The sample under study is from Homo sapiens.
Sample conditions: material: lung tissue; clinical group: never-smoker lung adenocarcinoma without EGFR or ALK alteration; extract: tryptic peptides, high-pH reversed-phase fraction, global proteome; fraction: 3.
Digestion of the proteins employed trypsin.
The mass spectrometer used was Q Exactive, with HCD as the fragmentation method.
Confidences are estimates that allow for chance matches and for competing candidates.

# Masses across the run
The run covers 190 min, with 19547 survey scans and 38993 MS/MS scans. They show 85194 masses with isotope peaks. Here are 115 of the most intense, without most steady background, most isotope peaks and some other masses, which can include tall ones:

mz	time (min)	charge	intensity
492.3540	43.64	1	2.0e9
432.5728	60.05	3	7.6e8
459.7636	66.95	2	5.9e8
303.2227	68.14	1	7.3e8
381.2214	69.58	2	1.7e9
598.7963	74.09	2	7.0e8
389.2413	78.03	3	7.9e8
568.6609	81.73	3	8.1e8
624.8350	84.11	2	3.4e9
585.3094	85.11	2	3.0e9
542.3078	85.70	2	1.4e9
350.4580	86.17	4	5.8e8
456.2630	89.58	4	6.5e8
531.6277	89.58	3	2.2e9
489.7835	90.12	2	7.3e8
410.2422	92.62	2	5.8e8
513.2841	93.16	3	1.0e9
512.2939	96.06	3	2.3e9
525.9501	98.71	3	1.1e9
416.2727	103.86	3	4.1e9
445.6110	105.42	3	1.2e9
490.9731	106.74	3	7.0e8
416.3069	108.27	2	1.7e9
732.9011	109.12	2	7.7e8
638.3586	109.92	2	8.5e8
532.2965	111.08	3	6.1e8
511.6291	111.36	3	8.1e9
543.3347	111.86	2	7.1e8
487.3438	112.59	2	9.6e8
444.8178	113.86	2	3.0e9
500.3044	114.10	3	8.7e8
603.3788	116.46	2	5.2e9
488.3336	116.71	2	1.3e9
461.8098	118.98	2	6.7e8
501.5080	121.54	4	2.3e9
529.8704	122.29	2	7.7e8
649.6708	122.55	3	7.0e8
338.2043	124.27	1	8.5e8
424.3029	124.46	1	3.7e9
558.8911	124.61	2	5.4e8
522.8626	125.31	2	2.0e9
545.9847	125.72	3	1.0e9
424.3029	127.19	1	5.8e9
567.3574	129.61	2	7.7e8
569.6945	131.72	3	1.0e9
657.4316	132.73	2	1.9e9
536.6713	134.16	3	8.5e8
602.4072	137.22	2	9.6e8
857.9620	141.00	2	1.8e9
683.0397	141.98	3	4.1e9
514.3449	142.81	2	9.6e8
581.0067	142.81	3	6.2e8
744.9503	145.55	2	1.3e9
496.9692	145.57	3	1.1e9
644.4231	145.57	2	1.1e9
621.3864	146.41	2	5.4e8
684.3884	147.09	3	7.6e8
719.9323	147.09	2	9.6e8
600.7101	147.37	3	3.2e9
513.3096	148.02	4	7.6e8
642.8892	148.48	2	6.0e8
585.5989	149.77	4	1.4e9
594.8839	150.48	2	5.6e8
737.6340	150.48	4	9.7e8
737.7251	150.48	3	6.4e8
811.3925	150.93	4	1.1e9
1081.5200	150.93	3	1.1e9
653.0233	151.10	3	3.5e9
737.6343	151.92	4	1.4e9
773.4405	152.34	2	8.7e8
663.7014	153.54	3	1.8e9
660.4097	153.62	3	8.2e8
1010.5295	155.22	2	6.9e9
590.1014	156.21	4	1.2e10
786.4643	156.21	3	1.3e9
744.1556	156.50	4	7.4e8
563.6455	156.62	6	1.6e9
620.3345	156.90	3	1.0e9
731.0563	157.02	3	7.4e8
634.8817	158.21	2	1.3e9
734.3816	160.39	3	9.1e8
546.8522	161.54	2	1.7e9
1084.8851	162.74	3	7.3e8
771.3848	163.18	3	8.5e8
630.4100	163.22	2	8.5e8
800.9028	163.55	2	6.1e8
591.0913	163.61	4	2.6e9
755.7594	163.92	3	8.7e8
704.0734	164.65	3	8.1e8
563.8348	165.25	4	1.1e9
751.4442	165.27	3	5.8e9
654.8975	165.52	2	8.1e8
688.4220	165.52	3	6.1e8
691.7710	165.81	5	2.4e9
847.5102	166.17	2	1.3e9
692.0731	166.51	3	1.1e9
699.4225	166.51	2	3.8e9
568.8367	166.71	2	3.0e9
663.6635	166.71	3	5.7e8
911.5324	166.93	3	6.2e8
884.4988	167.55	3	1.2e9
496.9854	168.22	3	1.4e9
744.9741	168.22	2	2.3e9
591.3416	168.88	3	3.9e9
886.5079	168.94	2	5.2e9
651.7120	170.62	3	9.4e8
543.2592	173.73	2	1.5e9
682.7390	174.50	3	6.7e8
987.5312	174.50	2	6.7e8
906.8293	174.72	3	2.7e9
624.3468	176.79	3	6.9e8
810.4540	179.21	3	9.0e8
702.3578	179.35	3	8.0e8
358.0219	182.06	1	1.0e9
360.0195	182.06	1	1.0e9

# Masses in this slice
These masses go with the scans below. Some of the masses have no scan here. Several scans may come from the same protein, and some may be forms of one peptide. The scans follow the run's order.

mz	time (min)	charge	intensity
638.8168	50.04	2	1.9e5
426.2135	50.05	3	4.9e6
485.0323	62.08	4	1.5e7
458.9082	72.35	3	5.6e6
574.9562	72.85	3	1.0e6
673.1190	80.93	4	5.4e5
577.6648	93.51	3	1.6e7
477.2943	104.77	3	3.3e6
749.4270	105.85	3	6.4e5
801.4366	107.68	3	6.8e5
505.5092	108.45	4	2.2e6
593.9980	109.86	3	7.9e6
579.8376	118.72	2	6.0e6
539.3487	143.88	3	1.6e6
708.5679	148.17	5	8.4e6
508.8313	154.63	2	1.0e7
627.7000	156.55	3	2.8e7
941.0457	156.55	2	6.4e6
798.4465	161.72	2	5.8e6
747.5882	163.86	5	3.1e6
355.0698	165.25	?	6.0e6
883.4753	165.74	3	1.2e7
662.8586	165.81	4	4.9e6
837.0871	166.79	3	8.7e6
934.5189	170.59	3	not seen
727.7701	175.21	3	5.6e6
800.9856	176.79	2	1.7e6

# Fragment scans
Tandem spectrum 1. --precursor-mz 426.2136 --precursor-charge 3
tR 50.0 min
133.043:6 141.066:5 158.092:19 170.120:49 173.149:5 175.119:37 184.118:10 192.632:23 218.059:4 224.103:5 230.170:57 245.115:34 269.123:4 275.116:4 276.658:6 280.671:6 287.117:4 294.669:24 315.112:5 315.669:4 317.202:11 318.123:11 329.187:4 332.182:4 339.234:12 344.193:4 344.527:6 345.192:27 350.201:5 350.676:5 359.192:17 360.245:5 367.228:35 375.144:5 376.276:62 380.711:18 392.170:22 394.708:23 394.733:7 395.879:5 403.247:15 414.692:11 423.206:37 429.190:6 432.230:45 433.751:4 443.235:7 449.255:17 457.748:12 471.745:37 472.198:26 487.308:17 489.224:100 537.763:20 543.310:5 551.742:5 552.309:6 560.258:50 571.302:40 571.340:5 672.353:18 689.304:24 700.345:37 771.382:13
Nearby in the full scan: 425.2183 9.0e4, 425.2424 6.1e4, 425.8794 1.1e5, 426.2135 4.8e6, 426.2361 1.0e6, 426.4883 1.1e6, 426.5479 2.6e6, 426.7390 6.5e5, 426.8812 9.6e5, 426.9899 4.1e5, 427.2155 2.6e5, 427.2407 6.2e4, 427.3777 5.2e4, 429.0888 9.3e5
Likeliest peptide: [+229.1629]-SDREAPGC[+57.0215]R - secure
Peak labels: 133.043 (immonium C(cam)), 158.092 (y1-NH3), 175.119 (y1), 218.059 (int. GC[+57.0215]), 230.170 (cleaved tag), 245.115 (y4²⁺), 294.669 (b3²⁺), 315.112 (int. PGC[+57.0215]), 317.202 (b1), 318.123 (y2-NH3), 350.676 (b4-NH3²⁺), 359.192 (b4²⁺), 375.144 (y3-NH3), 392.170 (y3), 394.708 (b5²⁺), 414.692 (y7-NH3²⁺), 423.206 (y7²⁺), 432.230 (b2), 443.235 (b6²⁺), 471.745 (b7²⁺), 472.198 (y4-NH3), 489.224 (y4), 560.258 (y5), 571.302 (b3-NH3), 689.304 (y6), 700.345 (b4-NH3), 771.382 (b5-NH3)

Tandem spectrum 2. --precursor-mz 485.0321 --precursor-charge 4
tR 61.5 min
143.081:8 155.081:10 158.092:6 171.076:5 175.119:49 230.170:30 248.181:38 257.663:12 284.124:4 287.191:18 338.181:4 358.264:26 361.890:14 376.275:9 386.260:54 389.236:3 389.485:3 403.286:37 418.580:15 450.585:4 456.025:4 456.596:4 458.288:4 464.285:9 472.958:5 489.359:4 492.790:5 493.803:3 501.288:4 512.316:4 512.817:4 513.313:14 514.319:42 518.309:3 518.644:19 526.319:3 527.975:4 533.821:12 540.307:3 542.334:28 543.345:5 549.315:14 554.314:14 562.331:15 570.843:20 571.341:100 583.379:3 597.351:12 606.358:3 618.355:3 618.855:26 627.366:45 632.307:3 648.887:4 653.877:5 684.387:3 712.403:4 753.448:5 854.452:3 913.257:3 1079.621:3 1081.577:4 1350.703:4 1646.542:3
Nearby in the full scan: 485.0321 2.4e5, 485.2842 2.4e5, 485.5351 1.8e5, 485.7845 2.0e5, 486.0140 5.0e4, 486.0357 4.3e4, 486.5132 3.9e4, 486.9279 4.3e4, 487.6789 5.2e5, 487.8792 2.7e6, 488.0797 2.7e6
Likeliest peptide: [+229.1629]-GVQGP[+15.9949]P[+15.9949]GPAGK[+229.1629]P[+15.9949]GRR - favoured
Peak labels: 143.081 (int. GP[+15.9949]-CO), 155.081 (int. GP), 158.092 (y1-NH3), 171.076 (int. GP[+15.9949]), 175.119 (y1), 230.170 (cleaved tag), 284.124 (int. GP[+15.9949]P[+15.9949]), 287.191 (b1), 358.264 (a2), 361.890 (y8³⁺), 386.260 (b2), 418.580 (y10³⁺), 458.288 (y6²⁺), 493.803 (y7²⁺), 501.288 (y4), 514.319 (b3), 533.821 (y8-NH3²⁺), 542.334 (y8²⁺), 543.345 (a4), 554.314 (b4-NH3), 562.331 (y9-NH3²⁺), 570.843 (y9²⁺), 571.341 (b4), 583.379 (int. PAGK[+229.1629]), 618.855 (y10-NH3²⁺), 627.366 (y10²⁺), 684.387 (b5), 712.403 (y12²⁺), 753.448 (int. P[+15.9949]GPAGK[+229.1629]), 854.452 (b7)

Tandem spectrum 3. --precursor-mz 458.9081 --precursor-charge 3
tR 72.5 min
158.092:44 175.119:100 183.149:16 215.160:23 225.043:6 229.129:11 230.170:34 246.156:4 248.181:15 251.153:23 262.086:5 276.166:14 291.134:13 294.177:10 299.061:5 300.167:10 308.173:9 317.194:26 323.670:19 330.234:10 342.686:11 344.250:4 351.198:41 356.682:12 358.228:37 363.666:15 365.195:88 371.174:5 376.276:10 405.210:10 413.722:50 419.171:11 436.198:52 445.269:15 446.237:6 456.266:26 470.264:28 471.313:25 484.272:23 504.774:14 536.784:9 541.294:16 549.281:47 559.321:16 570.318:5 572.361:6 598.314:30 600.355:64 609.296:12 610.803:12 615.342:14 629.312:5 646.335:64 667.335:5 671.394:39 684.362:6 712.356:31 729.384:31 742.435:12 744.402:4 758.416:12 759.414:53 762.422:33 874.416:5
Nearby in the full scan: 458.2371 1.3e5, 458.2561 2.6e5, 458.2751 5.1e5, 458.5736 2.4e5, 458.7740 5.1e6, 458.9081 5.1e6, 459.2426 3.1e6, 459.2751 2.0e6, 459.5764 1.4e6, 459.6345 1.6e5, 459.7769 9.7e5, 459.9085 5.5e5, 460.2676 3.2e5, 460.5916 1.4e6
Likeliest peptide: [+229.1629]-RDGGNPLC[+57.0215]TR - secure
Peak labels: 158.092 (y1-NH3), 175.119 (y1), 230.170 (cleaved tag), 251.153 (b2²⁺), 262.086 (int. C[+57.0215]T), 276.166 (y2), 308.173 (b4²⁺), 323.670 (y5²⁺), 356.682 (b5-NH3²⁺), 365.195 (b5²⁺), 371.174 (int. PLC[+57.0215]), 405.210 (b6-NH3²⁺), 413.722 (b6²⁺), 419.171 (y3-NH3), 436.198 (y3), 470.264 (b7²⁺), 484.272 (b2-NH3), 541.294 (b3-NH3), 549.281 (y4), 598.314 (b4-NH3), 615.342 (b4), 629.312 (y5-NH3), 646.335 (y5), 712.356 (b5-NH3), 729.384 (b5), 874.416 (y8)

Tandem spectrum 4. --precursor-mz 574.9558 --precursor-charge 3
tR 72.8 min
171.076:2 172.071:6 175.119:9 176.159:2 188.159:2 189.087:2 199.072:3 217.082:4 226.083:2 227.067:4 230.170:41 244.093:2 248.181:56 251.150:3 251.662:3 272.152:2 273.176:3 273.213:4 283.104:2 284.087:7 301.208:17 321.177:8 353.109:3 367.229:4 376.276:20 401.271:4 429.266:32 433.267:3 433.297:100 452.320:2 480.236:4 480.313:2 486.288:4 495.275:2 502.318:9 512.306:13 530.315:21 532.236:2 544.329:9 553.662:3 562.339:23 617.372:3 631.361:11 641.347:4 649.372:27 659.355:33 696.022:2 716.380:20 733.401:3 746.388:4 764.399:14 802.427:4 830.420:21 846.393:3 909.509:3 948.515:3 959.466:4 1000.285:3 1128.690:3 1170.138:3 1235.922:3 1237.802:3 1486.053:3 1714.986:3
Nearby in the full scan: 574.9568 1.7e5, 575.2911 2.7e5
Likeliest peptide: [+229.1629]-AQTEGNEDSEGK[+229.1629] - secure
Peak labels: 172.071 (int. GN), 189.087 (int. SE-CO), 199.072 (int. SE-H2O), 217.082 (int. SE), 226.083 (int. NE-H2O), 230.170 (cleaved tag), 244.093 (int. NE), 273.213 (a1), 301.208 (b1), 376.276 (y1), 401.271 (a2), 429.266 (b2), 433.297 (y2), 502.318 (a3), 512.306 (b3-H2O), 530.315 (b3), 544.329 (y3-H2O), 562.339 (y3), 631.361 (y4-H2O), 641.347 (b4-H2O), 649.372 (y4), 659.355 (b4), 716.380 (b5), 746.388 (y5-H2O), 764.399 (y5), 802.427 (a6), 830.420 (b6), 959.466 (b7)

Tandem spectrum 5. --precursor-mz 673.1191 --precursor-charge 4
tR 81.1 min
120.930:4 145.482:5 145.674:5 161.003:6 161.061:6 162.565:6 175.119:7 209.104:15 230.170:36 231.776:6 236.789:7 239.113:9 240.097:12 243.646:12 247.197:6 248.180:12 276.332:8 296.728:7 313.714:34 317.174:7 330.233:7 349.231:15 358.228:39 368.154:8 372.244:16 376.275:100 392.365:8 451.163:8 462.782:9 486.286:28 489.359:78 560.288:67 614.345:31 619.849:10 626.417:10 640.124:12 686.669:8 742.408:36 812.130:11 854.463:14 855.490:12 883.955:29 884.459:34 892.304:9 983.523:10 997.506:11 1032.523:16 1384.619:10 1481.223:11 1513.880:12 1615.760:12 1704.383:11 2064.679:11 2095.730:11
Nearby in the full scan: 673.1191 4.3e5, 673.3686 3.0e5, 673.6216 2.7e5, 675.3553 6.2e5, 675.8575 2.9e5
Likeliest peptide: [+229.1629]-QQQQLQQQQQRDPEAHIK[+229.1629] - secure
Peak labels: 209.104 (int. AH), 230.170 (cleaved tag), 313.714 (y3²⁺), 330.233 (a1), 349.231 (y4²⁺), 358.228 (b1), 376.275 (y1), 486.286 (b2), 489.359 (y2), 614.345 (b3), 626.417 (y3), 742.408 (b4), 855.490 (b5), 883.955 (b12²⁺), 884.459 (b12²⁺ isotope), 1032.523 (b15²⁺)

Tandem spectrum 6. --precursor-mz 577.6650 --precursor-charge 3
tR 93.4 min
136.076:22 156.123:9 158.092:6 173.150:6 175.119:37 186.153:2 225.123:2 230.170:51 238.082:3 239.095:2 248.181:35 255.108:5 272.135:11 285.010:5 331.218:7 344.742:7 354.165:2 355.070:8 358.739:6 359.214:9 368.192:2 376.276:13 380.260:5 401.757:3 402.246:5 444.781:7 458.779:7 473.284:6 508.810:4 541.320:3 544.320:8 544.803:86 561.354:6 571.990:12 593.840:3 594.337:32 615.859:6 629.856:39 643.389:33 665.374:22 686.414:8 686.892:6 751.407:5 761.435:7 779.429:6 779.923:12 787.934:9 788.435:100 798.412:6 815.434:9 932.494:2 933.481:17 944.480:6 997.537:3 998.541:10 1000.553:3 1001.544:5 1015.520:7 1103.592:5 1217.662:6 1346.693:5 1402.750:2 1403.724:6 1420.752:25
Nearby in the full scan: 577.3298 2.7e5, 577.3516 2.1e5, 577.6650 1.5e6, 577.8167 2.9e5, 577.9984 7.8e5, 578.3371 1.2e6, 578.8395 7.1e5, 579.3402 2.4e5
Likeliest peptide: [+229.1629]-EK[+229.1629]AEGDVAALNR - secure
Peak labels: 158.092 (y1-NH3), 175.119 (y1), 230.170 (cleaved tag), 272.135 (y2-NH3), 331.218 (a1), 358.739 (b2²⁺), 359.214 (b1), 402.246 (y3), 458.779 (b4²⁺), 473.284 (y4), 544.320 (y5), 544.803 (b6²⁺), 571.990 (precursor-NH3³⁺), 594.337 (b7²⁺), 629.856 (b8²⁺), 643.389 (y6), 665.374 (b9²⁺), 686.892 (y11²⁺), 798.412 (y8-NH3), 815.434 (y8), 944.480 (y9), 1015.520 (y10)

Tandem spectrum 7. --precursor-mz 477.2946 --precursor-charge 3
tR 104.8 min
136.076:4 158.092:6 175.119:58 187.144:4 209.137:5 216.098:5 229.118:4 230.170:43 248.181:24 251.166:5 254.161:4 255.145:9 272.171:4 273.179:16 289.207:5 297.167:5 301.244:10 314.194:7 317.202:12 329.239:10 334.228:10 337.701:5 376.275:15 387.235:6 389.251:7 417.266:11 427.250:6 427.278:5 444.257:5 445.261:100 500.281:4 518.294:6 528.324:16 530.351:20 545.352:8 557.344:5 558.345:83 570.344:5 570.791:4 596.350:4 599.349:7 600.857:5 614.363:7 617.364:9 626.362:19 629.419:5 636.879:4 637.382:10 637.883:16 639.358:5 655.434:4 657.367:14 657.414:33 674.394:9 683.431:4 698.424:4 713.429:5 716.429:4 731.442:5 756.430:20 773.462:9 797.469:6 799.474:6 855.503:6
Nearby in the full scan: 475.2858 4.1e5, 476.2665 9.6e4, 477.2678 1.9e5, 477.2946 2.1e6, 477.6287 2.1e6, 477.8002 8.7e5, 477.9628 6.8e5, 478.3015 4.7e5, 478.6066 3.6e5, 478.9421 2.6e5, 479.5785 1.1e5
Likeliest peptide: [+229.1629]-SQLVVETIRR - secure
Peak labels: 158.092 (y1-NH3), 175.119 (y1), 229.118 (int. VE), 230.170 (cleaved tag), 273.179 (y4²⁺), 289.207 (a1), 314.194 (y2-NH3), 317.202 (b1), 337.701 (y5²⁺), 387.235 (y6²⁺), 417.266 (a2), 427.250 (b2-H2O), 427.278 (y3-NH3), 445.261 (b2), 500.281 (int. ETIR), 528.324 (y4-NH3), 530.351 (a3), 545.352 (y4), 557.344 (y9²⁺), 558.345 (b3), 629.419 (a4), 657.367 (y5-NH3), 657.414 (b4), 674.394 (y5), 756.430 (y6-NH3), 773.462 (y6), 855.503 (y7-NH3)

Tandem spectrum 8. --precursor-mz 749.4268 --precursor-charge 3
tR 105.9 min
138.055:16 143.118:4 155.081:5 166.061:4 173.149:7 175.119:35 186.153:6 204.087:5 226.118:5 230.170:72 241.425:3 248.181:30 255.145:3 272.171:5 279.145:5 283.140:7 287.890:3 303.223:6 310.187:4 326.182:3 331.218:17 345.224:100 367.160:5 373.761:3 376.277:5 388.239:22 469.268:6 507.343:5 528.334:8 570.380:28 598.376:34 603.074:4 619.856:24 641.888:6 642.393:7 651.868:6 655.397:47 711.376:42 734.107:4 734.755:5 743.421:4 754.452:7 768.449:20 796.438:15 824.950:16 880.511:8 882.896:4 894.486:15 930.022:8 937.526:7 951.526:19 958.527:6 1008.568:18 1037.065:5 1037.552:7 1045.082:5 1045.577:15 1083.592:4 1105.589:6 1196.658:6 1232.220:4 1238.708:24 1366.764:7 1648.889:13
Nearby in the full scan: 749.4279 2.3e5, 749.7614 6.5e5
Likeliest peptide: [+229.1629]-TGPIGPQGAP[+15.9949]GK[+229.1629]PGPDGLR - favoured
Peak labels: 155.081 (int. GP), 175.119 (y1), 226.118 (int. PQ), 230.170 (cleaved tag), 283.140 (int. GPQ), 303.223 (a1), 331.218 (b1), 345.224 (y3), 367.160 (int. PGPD), 388.239 (b2), 528.334 (int. P[+15.9949]GK[+229.1629]), 570.380 (a4), 598.376 (b4), 619.856 (y10²⁺), 655.397 (b5), 711.376 (y7), 743.421 (precursor-H2O³⁺), 768.449 (b12²⁺), 796.438 (y14²⁺), 824.950 (y15²⁺), 880.511 (b7), 930.022 (y17²⁺), 937.526 (b8), 951.526 (b16²⁺), 958.527 (y18²⁺), 1008.568 (b9), 1238.708 (y10), 1366.764 (y12), 1648.889 (y15)

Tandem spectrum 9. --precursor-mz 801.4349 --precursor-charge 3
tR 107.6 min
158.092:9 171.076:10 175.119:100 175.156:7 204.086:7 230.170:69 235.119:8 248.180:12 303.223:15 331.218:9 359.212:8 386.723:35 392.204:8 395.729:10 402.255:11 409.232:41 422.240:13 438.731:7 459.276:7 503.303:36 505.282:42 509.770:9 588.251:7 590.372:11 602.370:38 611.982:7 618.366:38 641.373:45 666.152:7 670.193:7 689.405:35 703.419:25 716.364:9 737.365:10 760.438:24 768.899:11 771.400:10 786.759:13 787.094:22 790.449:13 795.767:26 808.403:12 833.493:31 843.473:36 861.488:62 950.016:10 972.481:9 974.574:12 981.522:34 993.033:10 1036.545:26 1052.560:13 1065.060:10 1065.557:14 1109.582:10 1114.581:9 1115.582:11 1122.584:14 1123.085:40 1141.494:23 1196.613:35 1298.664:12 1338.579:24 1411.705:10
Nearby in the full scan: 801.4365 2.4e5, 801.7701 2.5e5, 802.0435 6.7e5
Likeliest peptide: [+229.1629]-TSSIATALNTSGAGGSRPAQAVR - secure
Peak labels: 158.092 (y1-NH3), 175.119 (y1), 230.170 (cleaved tag), 303.223 (a1), 331.218 (b1), 505.282 (b3), 590.372 (a4), 618.366 (b4), 641.373 (y6), 689.405 (b5), 790.449 (b6), 795.767 (precursor-NH3³⁺), 833.493 (a7), 843.473 (b7-H2O), 861.488 (b7), 974.574 (b8), 981.522 (y10-NH3), 993.033 (y21²⁺), 1036.545 (y22²⁺), 1052.560 (y11-NH3), 1065.060 (b21²⁺), 1065.557 (b21²⁺ isotope), 1109.582 (y12-NH3), 1196.613 (y13-NH3), 1411.705 (y15-NH3)

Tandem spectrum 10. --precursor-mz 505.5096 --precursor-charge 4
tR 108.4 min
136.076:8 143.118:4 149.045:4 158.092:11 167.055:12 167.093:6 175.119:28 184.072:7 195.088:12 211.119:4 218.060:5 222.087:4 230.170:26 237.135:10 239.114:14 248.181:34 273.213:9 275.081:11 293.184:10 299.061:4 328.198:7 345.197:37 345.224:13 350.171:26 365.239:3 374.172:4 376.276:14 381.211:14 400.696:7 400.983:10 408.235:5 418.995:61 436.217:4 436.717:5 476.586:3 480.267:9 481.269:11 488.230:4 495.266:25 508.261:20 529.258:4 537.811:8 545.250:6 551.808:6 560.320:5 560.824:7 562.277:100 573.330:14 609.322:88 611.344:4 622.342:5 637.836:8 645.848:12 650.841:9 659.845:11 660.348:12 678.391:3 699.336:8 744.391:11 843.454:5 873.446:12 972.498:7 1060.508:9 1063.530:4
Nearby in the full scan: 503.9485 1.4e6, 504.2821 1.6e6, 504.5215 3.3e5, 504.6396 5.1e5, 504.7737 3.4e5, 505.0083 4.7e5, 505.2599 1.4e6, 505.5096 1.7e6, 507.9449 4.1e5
Likeliest peptide: [+229.1629]-DYPRVELDTHGC[+57.0215]GLR at M+2 - secure
Peak labels: 136.076 (immonium Y), 158.092 (y1-NH3), 167.093 (int. HG-CO), 175.119 (y1), 195.088 (int. HG), 211.119 (int. TH-CO), 218.060 (int. GC[+57.0215]), 230.170 (cleaved tag), 239.114 (int. TH), 275.081 (int. GC[+57.0215]G), 328.198 (y3-NH3), 345.197 (b1), 345.224 (y3), 350.171 (y6²⁺), 381.211 (b4²⁺), 400.696 (y7²⁺), 480.267 (a2), 488.230 (y4-NH3), 495.266 (b6²⁺), 508.261 (b2), 545.250 (y5-NH3), 551.808 (b7²⁺), 562.277 (y5), 609.322 (b8²⁺), 650.841 (b9-H2O²⁺), 659.845 (b9²⁺), 660.348 (b9²⁺ isotope), 699.336 (y6), 744.391 (b4-NH3), 843.454 (b5-NH3), 972.498 (b6-NH3)

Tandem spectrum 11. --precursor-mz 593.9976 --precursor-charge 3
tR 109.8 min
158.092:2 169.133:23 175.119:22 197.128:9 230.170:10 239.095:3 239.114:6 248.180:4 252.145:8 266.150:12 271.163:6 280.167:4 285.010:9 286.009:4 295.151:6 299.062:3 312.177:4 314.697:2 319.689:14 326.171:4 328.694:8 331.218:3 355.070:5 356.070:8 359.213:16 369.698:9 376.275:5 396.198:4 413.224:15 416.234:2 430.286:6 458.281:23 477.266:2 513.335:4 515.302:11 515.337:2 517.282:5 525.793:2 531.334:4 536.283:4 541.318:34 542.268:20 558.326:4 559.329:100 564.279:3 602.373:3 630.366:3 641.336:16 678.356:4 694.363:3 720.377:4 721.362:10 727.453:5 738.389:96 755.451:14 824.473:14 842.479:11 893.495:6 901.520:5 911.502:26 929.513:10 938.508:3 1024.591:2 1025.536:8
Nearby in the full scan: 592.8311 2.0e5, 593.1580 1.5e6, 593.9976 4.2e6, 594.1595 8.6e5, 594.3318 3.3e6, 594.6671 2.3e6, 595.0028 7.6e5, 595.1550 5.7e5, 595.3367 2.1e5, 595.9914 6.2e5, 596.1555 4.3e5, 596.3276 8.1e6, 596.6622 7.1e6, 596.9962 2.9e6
Likeliest peptide: [+229.1629]-EVTPVSSIPVETHR - secure
Peak labels: 158.092 (y1-NH3), 169.133 (int. PV-CO), 175.119 (y1), 197.128 (int. PV), 230.170 (cleaved tag), 239.114 (int. TH), 295.151 (y2-NH3), 312.177 (y2), 326.171 (int. PVE), 331.218 (a1), 359.213 (b1), 369.698 (y6²⁺), 396.198 (y3-NH3), 413.224 (y3), 430.286 (a2), 458.281 (b2), 531.334 (a3), 541.318 (b3-H2O), 542.268 (y4), 559.329 (b3), 564.279 (int. PVETH), 641.336 (y5), 720.377 (y6-H2O), 721.362 (y6-NH3), 727.453 (a5), 738.389 (y6), 755.451 (b5), 824.473 (b6-H2O), 842.479 (b6), 901.520 (a7), 911.502 (b7-H2O), 929.513 (b7), 938.508 (y8), 1024.591 (b8-H2O), 1025.536 (y9)

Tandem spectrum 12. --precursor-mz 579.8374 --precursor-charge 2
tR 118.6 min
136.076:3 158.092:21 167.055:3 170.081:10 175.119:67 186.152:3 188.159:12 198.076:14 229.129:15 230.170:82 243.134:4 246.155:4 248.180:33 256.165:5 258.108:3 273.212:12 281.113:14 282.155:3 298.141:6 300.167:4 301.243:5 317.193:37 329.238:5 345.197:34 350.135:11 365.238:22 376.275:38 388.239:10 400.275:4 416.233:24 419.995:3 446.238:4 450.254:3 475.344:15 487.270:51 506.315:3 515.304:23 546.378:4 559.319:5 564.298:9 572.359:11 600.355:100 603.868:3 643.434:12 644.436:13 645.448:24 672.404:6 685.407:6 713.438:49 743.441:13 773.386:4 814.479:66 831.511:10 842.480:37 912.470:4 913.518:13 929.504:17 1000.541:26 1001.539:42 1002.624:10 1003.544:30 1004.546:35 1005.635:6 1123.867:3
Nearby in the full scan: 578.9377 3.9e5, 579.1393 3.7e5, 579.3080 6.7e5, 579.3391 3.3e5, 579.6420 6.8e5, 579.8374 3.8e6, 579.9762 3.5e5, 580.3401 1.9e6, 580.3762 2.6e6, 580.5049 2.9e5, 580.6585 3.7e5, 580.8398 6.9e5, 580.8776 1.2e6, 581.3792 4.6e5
Likeliest peptide: [+229.1629]-DAALLEAAR - secure
Peak labels: 158.092 (y1-NH3), 175.119 (y1), 229.129 (y2-NH3), 230.170 (cleaved tag), 243.134 (int. LE), 246.155 (y2), 256.165 (int. AAL), 300.167 (y3-NH3), 317.193 (y3), 345.197 (b1), 388.239 (a2), 416.233 (b2), 446.238 (y4), 487.270 (b3), 559.319 (y5), 572.359 (a4), 600.355 (b4), 672.404 (y6), 713.438 (b5), 743.441 (y7), 814.479 (y8), 842.480 (b6), 913.518 (b7)
Looks chimeric with: [+229.1629]-VADGLVK[+229.1629] (2+, m/z 580.38): 376.275 (y1), 400.275 (b2), 475.344 (y2), 515.304 (b3), 645.448 (y4), 685.407 (b5), 831.511 (y6)

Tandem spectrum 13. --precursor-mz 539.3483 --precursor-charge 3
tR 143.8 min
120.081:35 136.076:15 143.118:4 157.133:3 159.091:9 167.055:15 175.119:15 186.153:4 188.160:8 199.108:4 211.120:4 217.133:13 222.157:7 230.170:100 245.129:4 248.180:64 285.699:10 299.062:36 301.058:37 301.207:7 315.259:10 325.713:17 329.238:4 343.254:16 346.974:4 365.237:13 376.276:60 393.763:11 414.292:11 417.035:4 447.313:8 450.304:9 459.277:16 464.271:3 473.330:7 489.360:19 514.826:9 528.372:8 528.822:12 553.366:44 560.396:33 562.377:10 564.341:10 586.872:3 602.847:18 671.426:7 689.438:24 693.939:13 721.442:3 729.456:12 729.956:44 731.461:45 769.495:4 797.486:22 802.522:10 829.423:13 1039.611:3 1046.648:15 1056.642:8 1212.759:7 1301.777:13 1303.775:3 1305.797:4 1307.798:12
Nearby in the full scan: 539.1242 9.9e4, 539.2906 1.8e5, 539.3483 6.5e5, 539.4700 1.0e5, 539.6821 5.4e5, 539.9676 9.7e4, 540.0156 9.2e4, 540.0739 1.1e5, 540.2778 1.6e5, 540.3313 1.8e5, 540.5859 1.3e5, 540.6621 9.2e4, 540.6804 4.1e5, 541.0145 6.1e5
Likeliest peptide: [+229.1629]-IARPFIEALK[+229.1629] - secure
Peak labels: 120.081 (immonium F), 230.170 (cleaved tag), 285.699 (b3²⁺), 315.259 (a1), 325.713 (b4-NH3²⁺), 343.254 (b1), 376.276 (y1), 414.292 (b2), 489.360 (y2), 514.826 (y7-H2O²⁺), 528.822 (b7²⁺), 553.366 (b3-NH3), 560.396 (y3), 564.341 (b8²⁺), 671.426 (y4-H2O), 689.438 (y4), 797.486 (b5-NH3), 802.522 (y5), 1039.611 (b7-NH3), 1046.648 (y7), 1056.642 (b7)

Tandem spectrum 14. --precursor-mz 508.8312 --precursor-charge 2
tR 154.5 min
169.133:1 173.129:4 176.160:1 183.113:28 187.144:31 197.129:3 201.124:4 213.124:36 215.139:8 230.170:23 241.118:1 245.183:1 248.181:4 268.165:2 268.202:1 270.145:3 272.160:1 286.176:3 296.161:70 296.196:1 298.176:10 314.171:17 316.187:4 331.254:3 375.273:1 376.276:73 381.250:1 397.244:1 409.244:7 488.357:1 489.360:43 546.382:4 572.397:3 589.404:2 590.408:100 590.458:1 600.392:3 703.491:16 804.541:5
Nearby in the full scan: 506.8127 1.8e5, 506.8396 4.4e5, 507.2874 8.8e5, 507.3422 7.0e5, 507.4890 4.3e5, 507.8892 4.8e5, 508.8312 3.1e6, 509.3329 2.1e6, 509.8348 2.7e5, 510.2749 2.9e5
Likeliest peptide: [+42.0106]-AVTITLK[+229.1629] - secure
Peak labels: 173.129 (int. VT-CO), 183.113 (int. VT-H2O), 187.144 (int. TI-CO), 197.129 (int. TI-H2O), 201.124 (int. VT), 213.124 (b2), 215.139 (int. TI), 230.170 (cleaved tag), 286.176 (a3), 296.161 (b3-H2O), 298.176 (int. TIT-H2O), 314.171 (b3), 316.187 (int. TIT), 376.276 (y1), 409.244 (b4-H2O), 489.360 (y2), 572.397 (y3-H2O), 590.408 (y3), 703.491 (y4), 804.541 (y5)

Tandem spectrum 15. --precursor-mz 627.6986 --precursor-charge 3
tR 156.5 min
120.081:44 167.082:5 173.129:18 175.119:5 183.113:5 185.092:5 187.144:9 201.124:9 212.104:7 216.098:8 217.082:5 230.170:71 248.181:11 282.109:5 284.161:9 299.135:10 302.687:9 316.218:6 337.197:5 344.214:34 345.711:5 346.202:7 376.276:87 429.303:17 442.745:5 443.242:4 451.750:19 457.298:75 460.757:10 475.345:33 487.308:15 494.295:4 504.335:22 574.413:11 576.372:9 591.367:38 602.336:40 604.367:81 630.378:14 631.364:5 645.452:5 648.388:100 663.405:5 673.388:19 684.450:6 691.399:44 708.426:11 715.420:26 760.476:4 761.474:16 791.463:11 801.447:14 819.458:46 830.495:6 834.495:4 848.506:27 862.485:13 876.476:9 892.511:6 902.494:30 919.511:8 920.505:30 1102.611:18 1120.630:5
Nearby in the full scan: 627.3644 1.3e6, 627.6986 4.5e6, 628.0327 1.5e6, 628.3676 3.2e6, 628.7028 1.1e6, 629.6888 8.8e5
Likeliest peptide: [+229.1629]-NLFSQTLSLGSQK[+229.1629] - secure
Peak labels: 120.081 (immonium F), 173.129 (int. LS-CO), 183.113 (int. LS-H2O), 201.124 (int. LS), 216.098 (int. SQ), 230.170 (cleaved tag), 316.218 (a1), 344.214 (b1), 376.276 (y1), 429.303 (a2), 457.298 (b2), 487.308 (y2-NH3), 504.335 (y2), 576.372 (a3), 591.367 (y3), 604.367 (b3), 630.378 (y4-H2O), 631.364 (y4-NH3), 648.388 (y4), 663.405 (a4), 673.388 (b4-H2O), 691.399 (b4), 761.474 (y5), 791.463 (a5), 801.447 (b5-H2O), 819.458 (b5), 830.495 (y6-H2O), 848.506 (y6), 892.511 (a6), 902.494 (b6-H2O), 920.505 (b6), 1102.611 (b8-H2O), 1120.630 (b8)

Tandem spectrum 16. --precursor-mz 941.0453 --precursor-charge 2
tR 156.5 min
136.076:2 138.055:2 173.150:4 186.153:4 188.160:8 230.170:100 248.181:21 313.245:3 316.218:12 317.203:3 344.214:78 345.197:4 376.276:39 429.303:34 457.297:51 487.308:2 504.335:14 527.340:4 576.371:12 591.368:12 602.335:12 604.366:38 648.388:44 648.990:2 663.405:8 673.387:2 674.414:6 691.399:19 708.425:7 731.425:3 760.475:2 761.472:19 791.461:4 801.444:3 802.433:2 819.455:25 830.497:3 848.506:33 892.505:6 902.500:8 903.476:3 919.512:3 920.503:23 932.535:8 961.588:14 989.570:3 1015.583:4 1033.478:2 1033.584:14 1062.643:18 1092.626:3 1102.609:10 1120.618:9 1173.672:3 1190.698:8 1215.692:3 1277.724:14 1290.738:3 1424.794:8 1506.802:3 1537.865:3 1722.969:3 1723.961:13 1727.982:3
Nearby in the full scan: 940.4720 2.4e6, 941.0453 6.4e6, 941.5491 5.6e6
Same neutral mass as scan 15, in a different charge state and at about the same time. The peaks in common include scan 15's b6, b8, y1, y2, y3, y4, y5 and y6.
Likeliest peptide: [+229.1629]-NLFSQTLSLGSQK[+229.1629] - secure
Peak labels: 230.170 (cleaved tag), 316.218 (a1), 344.214 (b1), 376.276 (y1), 429.303 (a2), 457.297 (b2), 487.308 (y2-NH3), 504.335 (y2), 576.371 (a3), 591.368 (y3), 604.366 (b3), 648.388 (y4), 663.405 (a4), 673.387 (b4-H2O), 691.399 (b4), 761.472 (y5), 791.461 (a5), 801.444 (b5-H2O), 802.433 (b5-NH3), 819.455 (b5), 830.497 (y6-H2O), 848.506 (y6), 892.505 (a6), 902.500 (b6-H2O), 903.476 (b6-NH3), 920.503 (b6), 932.535 (precursor-NH3²⁺), 961.588 (y7), 1015.583 (b7-H2O), 1033.584 (b7), 1062.643 (y8), 1092.626 (a8), 1102.609 (b8-H2O), 1120.618 (b8), 1173.672 (y9-NH3), 1190.698 (y9), 1215.692 (b9-H2O), 1277.724 (y10), 1290.738 (b10), 1424.794 (y11)

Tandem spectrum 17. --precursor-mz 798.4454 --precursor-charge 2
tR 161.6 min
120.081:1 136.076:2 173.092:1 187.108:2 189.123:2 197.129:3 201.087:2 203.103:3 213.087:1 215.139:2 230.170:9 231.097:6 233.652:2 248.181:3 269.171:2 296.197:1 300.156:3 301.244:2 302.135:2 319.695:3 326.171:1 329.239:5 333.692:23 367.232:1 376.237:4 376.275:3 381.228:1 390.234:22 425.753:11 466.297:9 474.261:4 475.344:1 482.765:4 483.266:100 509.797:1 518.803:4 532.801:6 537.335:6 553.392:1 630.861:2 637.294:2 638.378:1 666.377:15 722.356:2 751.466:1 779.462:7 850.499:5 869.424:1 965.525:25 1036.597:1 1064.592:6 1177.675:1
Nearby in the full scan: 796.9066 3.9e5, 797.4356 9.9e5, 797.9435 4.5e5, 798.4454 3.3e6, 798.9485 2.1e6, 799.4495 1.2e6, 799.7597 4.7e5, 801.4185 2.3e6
Likeliest peptide: [+229.1629]-VHAELADVLTEAV - secure
Peak labels: 173.092 (int. AE-CO), 189.123 (y2), 197.129 (int. LT-H2O), 201.087 (int. AE), 203.103 (int. TE-CO), 213.087 (int. TE-H2O), 215.139 (int. LT), 230.170 (cleaved tag), 231.097 (int. TE), 300.156 (y3-H2O), 301.244 (a1), 302.135 (int. TEA), 329.239 (b1), 425.753 (b6²⁺), 466.297 (b2), 474.261 (b7-H2O²⁺), 483.266 (b7²⁺), 532.801 (b8²⁺), 537.335 (b3), 630.861 (b10-H2O²⁺), 638.378 (a4), 666.377 (b4), 751.466 (a5), 779.462 (b5), 850.499 (b6), 965.525 (b7), 1036.597 (a8), 1064.592 (b8), 1177.675 (b9)

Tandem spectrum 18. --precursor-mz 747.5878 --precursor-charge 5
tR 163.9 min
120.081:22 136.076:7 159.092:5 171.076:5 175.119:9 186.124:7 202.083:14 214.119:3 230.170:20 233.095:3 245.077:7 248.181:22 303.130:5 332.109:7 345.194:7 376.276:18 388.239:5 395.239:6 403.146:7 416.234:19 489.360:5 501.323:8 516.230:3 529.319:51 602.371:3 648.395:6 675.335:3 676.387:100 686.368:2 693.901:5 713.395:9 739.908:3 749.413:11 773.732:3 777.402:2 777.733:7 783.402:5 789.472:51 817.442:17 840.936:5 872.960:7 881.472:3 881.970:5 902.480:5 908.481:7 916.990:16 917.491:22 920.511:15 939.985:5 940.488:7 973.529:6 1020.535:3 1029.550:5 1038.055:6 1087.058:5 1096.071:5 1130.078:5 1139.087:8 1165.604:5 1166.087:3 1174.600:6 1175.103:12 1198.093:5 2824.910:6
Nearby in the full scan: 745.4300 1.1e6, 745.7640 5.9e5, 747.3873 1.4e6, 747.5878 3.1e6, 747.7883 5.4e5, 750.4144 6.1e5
Likeliest peptide: [+229.1629]-DAIFIMTSNVASDEIAQHALQLRQEALEM[+15.9949]SR at M+1 - probable
Peak labels: 120.081 (immonium F), 175.119 (y1), 186.124 (int. NV-CO), 202.083 (int. SN), 214.119 (int. NV), 230.170 (cleaved tag), 233.095 (int. MT), 245.077 (int. DE), 303.130 (int. TSN), 332.109 (int. SDE), 345.194 (b1), 388.239 (a2), 403.146 (int. ASDE), 416.234 (b2), 501.323 (a3), 529.319 (b3), 648.395 (a4), 676.387 (b4), 789.472 (b5), 920.511 (b6), 939.985 (y16-H2O²⁺), 940.488 (y16-H2O²⁺ isotope), 1198.093 (y21-NH3²⁺)

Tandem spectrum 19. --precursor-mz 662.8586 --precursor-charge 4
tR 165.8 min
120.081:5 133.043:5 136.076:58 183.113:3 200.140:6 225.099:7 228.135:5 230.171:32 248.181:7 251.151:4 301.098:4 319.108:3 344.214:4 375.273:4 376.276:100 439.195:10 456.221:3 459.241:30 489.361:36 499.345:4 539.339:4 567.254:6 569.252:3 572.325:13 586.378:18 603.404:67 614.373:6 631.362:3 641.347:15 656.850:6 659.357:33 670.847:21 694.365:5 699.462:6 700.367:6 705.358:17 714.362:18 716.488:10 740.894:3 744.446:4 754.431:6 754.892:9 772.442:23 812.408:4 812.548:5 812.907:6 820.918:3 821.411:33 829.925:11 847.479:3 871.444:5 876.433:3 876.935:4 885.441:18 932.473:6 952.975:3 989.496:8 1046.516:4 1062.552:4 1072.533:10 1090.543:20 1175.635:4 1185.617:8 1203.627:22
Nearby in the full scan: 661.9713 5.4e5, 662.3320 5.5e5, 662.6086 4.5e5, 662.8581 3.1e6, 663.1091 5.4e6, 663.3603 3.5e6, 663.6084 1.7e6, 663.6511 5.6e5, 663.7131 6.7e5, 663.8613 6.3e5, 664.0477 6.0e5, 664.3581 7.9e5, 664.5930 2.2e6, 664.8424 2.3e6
Likeliest peptide: [+229.1629]-NDLSIC[+57.0215]GTLHSVDQYLNIK[+229.1629] - secure
Peak labels: 133.043 (immonium C(cam)), 136.076 (immonium Y), 200.140 (int. LN-CO), 225.099 (int. HS), 228.135 (int. LN), 230.171 (cleaved tag), 251.151 (int. LH), 301.098 (int. C[+57.0215]GT-H2O), 319.108 (int. C[+57.0215]GT), 344.214 (b1), 376.276 (y1), 439.195 (int. HSVD), 459.241 (b2), 489.361 (y2), 572.325 (b3), 586.378 (y3-NH3), 603.404 (y3), 631.362 (a4), 641.347 (b4-H2O), 659.357 (b4), 670.847 (b10²⁺), 699.462 (y4-NH3), 705.358 (b11-H2O²⁺), 714.362 (b11²⁺), 716.488 (y4), 744.446 (a5), 754.431 (b5-H2O), 754.892 (b12-H2O²⁺), 772.442 (b5), 812.408 (b13-H2O²⁺), 812.907 (b13-H2O²⁺ isotope), 821.411 (b13²⁺), 876.433 (b14-H2O²⁺), 876.935 (b14-NH3²⁺), 885.441 (b14²⁺), 932.473 (b6), 989.496 (b7), 1062.552 (a8), 1072.533 (b8-H2O), 1090.543 (b8), 1175.635 (a9), 1185.617 (b9-H2O), 1203.627 (b9)

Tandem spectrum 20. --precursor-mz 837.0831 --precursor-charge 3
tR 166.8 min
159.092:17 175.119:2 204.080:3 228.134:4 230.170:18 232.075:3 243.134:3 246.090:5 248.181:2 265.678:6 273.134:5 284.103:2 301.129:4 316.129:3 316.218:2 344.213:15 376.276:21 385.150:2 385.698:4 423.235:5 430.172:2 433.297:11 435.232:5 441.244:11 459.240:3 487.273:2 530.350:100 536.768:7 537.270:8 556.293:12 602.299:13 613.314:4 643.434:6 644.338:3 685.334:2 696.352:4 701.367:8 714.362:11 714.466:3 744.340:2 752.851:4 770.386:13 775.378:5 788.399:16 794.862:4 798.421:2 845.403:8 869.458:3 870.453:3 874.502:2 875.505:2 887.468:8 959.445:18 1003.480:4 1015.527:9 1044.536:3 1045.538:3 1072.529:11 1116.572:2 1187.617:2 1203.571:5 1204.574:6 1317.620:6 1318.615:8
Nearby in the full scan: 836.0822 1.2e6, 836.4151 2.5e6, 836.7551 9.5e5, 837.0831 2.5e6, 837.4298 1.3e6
Likeliest peptide: [+229.1629]-QEDVSVQLEALDIM[+15.9949]ADMLSR at M+1 - outside chance; else [+229.1629]-QEDVSVQLEALDIMADM[+15.9949]LSR at M+1 - outside chance; else [+229.1629]-QEDVSVQ[+0.9840]LEALDIM[+15.9949]ADMLSR - outside chance
Peak labels (top candidate): 175.119 (y1), 230.170 (cleaved tag), 487.273 (b2), 602.299 (b3), 701.367 (b4), 770.386 (b5-H2O), 775.378 (y7-CH4SO), 788.399 (b5), 869.458 (b6-H2O), 887.468 (b6), 1015.527 (b7), 1116.572 (y10-CH4SO), 1187.617 (y11-CH4SO)

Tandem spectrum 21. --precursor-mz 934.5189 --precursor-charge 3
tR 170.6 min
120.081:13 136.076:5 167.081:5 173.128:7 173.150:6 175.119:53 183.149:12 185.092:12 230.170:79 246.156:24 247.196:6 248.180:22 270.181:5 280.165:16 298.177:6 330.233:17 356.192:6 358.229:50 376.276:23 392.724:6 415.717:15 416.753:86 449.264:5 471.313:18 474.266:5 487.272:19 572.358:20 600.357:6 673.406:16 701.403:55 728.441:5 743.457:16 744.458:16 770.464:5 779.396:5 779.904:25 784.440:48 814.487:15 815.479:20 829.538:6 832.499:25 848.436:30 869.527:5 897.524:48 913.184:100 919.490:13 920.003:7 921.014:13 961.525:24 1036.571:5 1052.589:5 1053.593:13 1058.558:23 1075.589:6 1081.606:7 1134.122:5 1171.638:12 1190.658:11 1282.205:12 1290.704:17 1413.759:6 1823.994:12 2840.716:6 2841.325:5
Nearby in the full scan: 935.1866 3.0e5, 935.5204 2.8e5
Likeliest peptide: [+229.1629]-QLTEM[+15.9949]LPSILNQLGADSLTSLRR - secure
Peak labels: 167.081 (int. PS-H2O), 175.119 (y1), 185.092 (int. PS), 230.170 (cleaved tag), 280.165 (int. LPS-H2O), 298.177 (int. LPS), 330.233 (a1), 356.192 (int. LNQ), 358.229 (b1), 416.753 (y7²⁺), 471.313 (b2), 474.266 (y8²⁺), 572.358 (b3), 673.406 (a4), 701.403 (b4), 728.441 (y6-NH3), 784.440 (b5-CH4SO), 814.487 (y7-H2O), 815.479 (y7-NH3), 832.499 (y7), 848.436 (b5), 897.524 (b6-CH4SO), 913.184 (precursor-CH4SO³⁺), 921.014 (y17²⁺), 961.525 (b6), 1075.589 (y10), 1081.606 (b8-CH4SO), 1171.638 (y11-NH3), 1823.994 (y17-NH3)

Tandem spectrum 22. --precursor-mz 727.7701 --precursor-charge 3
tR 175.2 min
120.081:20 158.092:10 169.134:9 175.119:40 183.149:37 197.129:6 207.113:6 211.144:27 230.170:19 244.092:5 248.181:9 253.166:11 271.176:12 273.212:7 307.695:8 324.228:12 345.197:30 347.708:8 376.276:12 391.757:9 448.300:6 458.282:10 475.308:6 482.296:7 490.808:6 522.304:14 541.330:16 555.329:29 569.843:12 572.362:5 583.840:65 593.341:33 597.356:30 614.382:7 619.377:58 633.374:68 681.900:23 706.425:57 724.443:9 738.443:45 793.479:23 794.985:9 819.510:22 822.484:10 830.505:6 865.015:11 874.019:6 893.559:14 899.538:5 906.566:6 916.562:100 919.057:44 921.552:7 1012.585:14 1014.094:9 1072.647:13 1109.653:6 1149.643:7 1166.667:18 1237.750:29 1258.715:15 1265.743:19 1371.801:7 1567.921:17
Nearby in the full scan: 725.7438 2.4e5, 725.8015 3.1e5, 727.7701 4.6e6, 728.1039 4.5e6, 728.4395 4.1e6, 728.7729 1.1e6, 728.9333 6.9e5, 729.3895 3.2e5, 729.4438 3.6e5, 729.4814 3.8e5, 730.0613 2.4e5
Likeliest peptide: [+229.1629]-DLRPVLGEGVPILASFLR - secure
Peak labels: 120.081 (immonium F), 158.092 (y1-NH3), 169.134 (int. PV-CO), 175.119 (y1), 183.149 (int. PI-CO), 197.129 (int. PV), 211.144 (int. PI), 230.170 (cleaved tag), 244.092 (int. GEG), 271.176 (y2-NH3), 307.695 (b3²⁺), 324.228 (int. PIL), 345.197 (b1), 347.708 (b4-NH3²⁺), 458.282 (b2), 482.296 (b7-NH3²⁺), 490.808 (b7²⁺), 522.304 (y4), 555.329 (b8²⁺), 583.840 (b9²⁺), 593.341 (y5), 597.356 (b3-NH3), 614.382 (b3), 633.374 (b10²⁺), 681.900 (b11²⁺), 706.425 (y6), 738.443 (b12²⁺), 793.479 (b5-NH3), 794.985 (b13²⁺), 819.510 (y7), 830.505 (b14²⁺), 865.015 (b15-H2O²⁺), 874.019 (b15²⁺), 899.538 (y8-NH3), 906.566 (b6-NH3), 916.562 (y8), 919.057 (y17²⁺), 1072.647 (y10), 1109.653 (b8), 1149.643 (b9-NH3), 1166.667 (b9), 1237.750 (a10), 1258.715 (y12), 1265.743 (b10), 1371.801 (y13), 1567.921 (y15)

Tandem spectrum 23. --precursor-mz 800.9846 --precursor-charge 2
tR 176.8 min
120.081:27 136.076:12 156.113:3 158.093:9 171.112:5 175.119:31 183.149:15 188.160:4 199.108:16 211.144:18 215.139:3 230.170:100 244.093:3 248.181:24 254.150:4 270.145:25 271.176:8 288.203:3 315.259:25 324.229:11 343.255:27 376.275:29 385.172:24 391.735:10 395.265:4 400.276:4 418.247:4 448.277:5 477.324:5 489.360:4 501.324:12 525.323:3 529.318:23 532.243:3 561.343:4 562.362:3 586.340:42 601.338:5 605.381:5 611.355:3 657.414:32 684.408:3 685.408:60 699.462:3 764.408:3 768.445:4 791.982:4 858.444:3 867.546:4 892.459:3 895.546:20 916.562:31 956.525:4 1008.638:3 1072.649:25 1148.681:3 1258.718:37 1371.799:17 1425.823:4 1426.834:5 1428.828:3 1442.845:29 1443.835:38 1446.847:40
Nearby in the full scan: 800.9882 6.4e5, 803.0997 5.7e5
Compared with scan 22, this peptide measures about 580.33 Da lighter. Shared peaks include scan 22's y1, y8, y10 and y12. Shifted by that mass: that scan's b8 to 529.318 (b3 here), b9 to 586.340 (b4 here), b10 to 685.408 (b5 here).
Likeliest peptide: [+229.1629]-LGEGVPILASFLR - secure
Peak labels: 120.081 (immonium F), 158.093 (y1-NH3), 175.119 (y1), 183.149 (int. PI-CO), 211.144 (int. PI), 230.170 (cleaved tag), 244.093 (int. GEG), 254.150 (int. GVP), 271.176 (y2-NH3), 288.203 (y2), 315.259 (a1), 324.229 (int. PIL), 343.255 (b1), 395.265 (int. PILA), 400.276 (b2), 418.247 (y3-NH3), 501.324 (a3), 529.318 (b3), 586.340 (b4), 657.414 (a5), 685.408 (b5), 791.982 (precursor-H2O²⁺), 867.546 (a7), 895.546 (b7), 916.562 (y8), 1008.638 (b8), 1072.649 (y10), 1148.681 (b10-H2O), 1258.718 (y12)

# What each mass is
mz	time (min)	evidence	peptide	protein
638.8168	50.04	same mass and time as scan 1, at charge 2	[+229.1629]-SDREAPGC[+57.0215]R	VPS11
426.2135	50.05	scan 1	[+229.1629]-SDREAPGC[+57.0215]R	VPS11
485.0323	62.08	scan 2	[+229.1629]-GVQGP[+15.9949]P[+15.9949]GPAGK[+229.1629]P[+15.9949]GRR (uncertain)	COL5A1, if the peptide is right
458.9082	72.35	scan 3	[+229.1629]-RDGGNPLC[+57.0215]TR	VPS11
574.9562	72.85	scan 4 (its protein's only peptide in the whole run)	[+229.1629]-AQTEGNEDSEGK[+229.1629]	STARD7 (rests on one peptide)
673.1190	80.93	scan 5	[+229.1629]-QQQQLQQQQQRDPEAHIK[+229.1629]	MINK1
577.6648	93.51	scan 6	[+229.1629]-EK[+229.1629]AEGDVAALNR	TPM4
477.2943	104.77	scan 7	[+229.1629]-SQLVVETIRR	H1-10
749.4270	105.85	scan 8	[+229.1629]-TGPIGPQGAP[+15.9949]GK[+229.1629]PGPDGLR (uncertain)	COL5A1, if the peptide is right
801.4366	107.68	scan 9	[+229.1629]-TSSIATALNTSGAGGSRPAQAVR	MINK1
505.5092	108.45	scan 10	[+229.1629]-DYPRVELDTHGC[+57.0215]GLR at M+2	VPS11
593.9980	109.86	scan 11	[+229.1629]-EVTPVSSIPVETHR	ATP13A1
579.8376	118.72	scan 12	[+229.1629]-DAALLEAAR	CLPB
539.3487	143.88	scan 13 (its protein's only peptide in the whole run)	[+229.1629]-IARPFIEALK[+229.1629]	EP400 (rests on one peptide)
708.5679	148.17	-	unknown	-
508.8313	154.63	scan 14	[+42.0106]-AVTITLK[+229.1629]	RAD23A
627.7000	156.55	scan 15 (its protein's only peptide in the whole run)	[+229.1629]-NLFSQTLSLGSQK[+229.1629]	SIRT2 (rests on one peptide)
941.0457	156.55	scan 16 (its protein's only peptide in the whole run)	[+229.1629]-NLFSQTLSLGSQK[+229.1629]	SIRT2 (rests on one peptide)
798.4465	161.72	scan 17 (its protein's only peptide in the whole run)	[+229.1629]-VHAELADVLTEAV	CCT6A (rests on one peptide)
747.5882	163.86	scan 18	[+229.1629]-DAIFIMTSNVASDEIAQHALQLRQEALEM[+15.9949]SR at M+1	CLPB
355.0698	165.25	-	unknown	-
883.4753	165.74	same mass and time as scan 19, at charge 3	[+229.1629]-NDLSIC[+57.0215]GTLHSVDQYLNIK[+229.1629]	LSM2
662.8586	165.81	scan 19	[+229.1629]-NDLSIC[+57.0215]GTLHSVDQYLNIK[+229.1629]	LSM2
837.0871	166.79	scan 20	[+229.1629]-QEDVSVQLEALDIM[+15.9949]ADMLSR at M+1 (only a guess)	CAND1, if the peptide is right
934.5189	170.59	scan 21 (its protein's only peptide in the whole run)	[+229.1629]-QLTEM[+15.9949]LPSILNQLGADSLTSLRR	BTF3 (rests on one peptide)
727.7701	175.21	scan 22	[+229.1629]-DLRPVLGEGVPILASFLR	CAND1
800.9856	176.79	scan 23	[+229.1629]-LGEGVPILASFLR	CAND1

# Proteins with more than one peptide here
- Scans 1, 3 and 10: 3 peptides of Vacuolar protein sorting-associated protein 11 homolog (VPS11, Q9H270). These scans cover residues 121-130, 220-234 and 579-587 of its 941 residues.
- Scans 5 and 9: 2 peptides of Misshapen-like kinase 1 (MINK1, Q8N4C8). These scans cover residues 371-388 and 672-694 of its 1332 residues.
- Scans 12 and 18: 2 peptides of Mitochondrial disaggregase (CLPB, Q9H078). These scans cover residues 135-143 and 488-518 of its 707 residues.
- Scans 22 and 23: 2 peptides of Cullin-associated NEDD8-dissociated protein 1 (CAND1, Q86VP6). These scans cover residues 643-660 of its 1230 residues. Scan 20 may belong here too.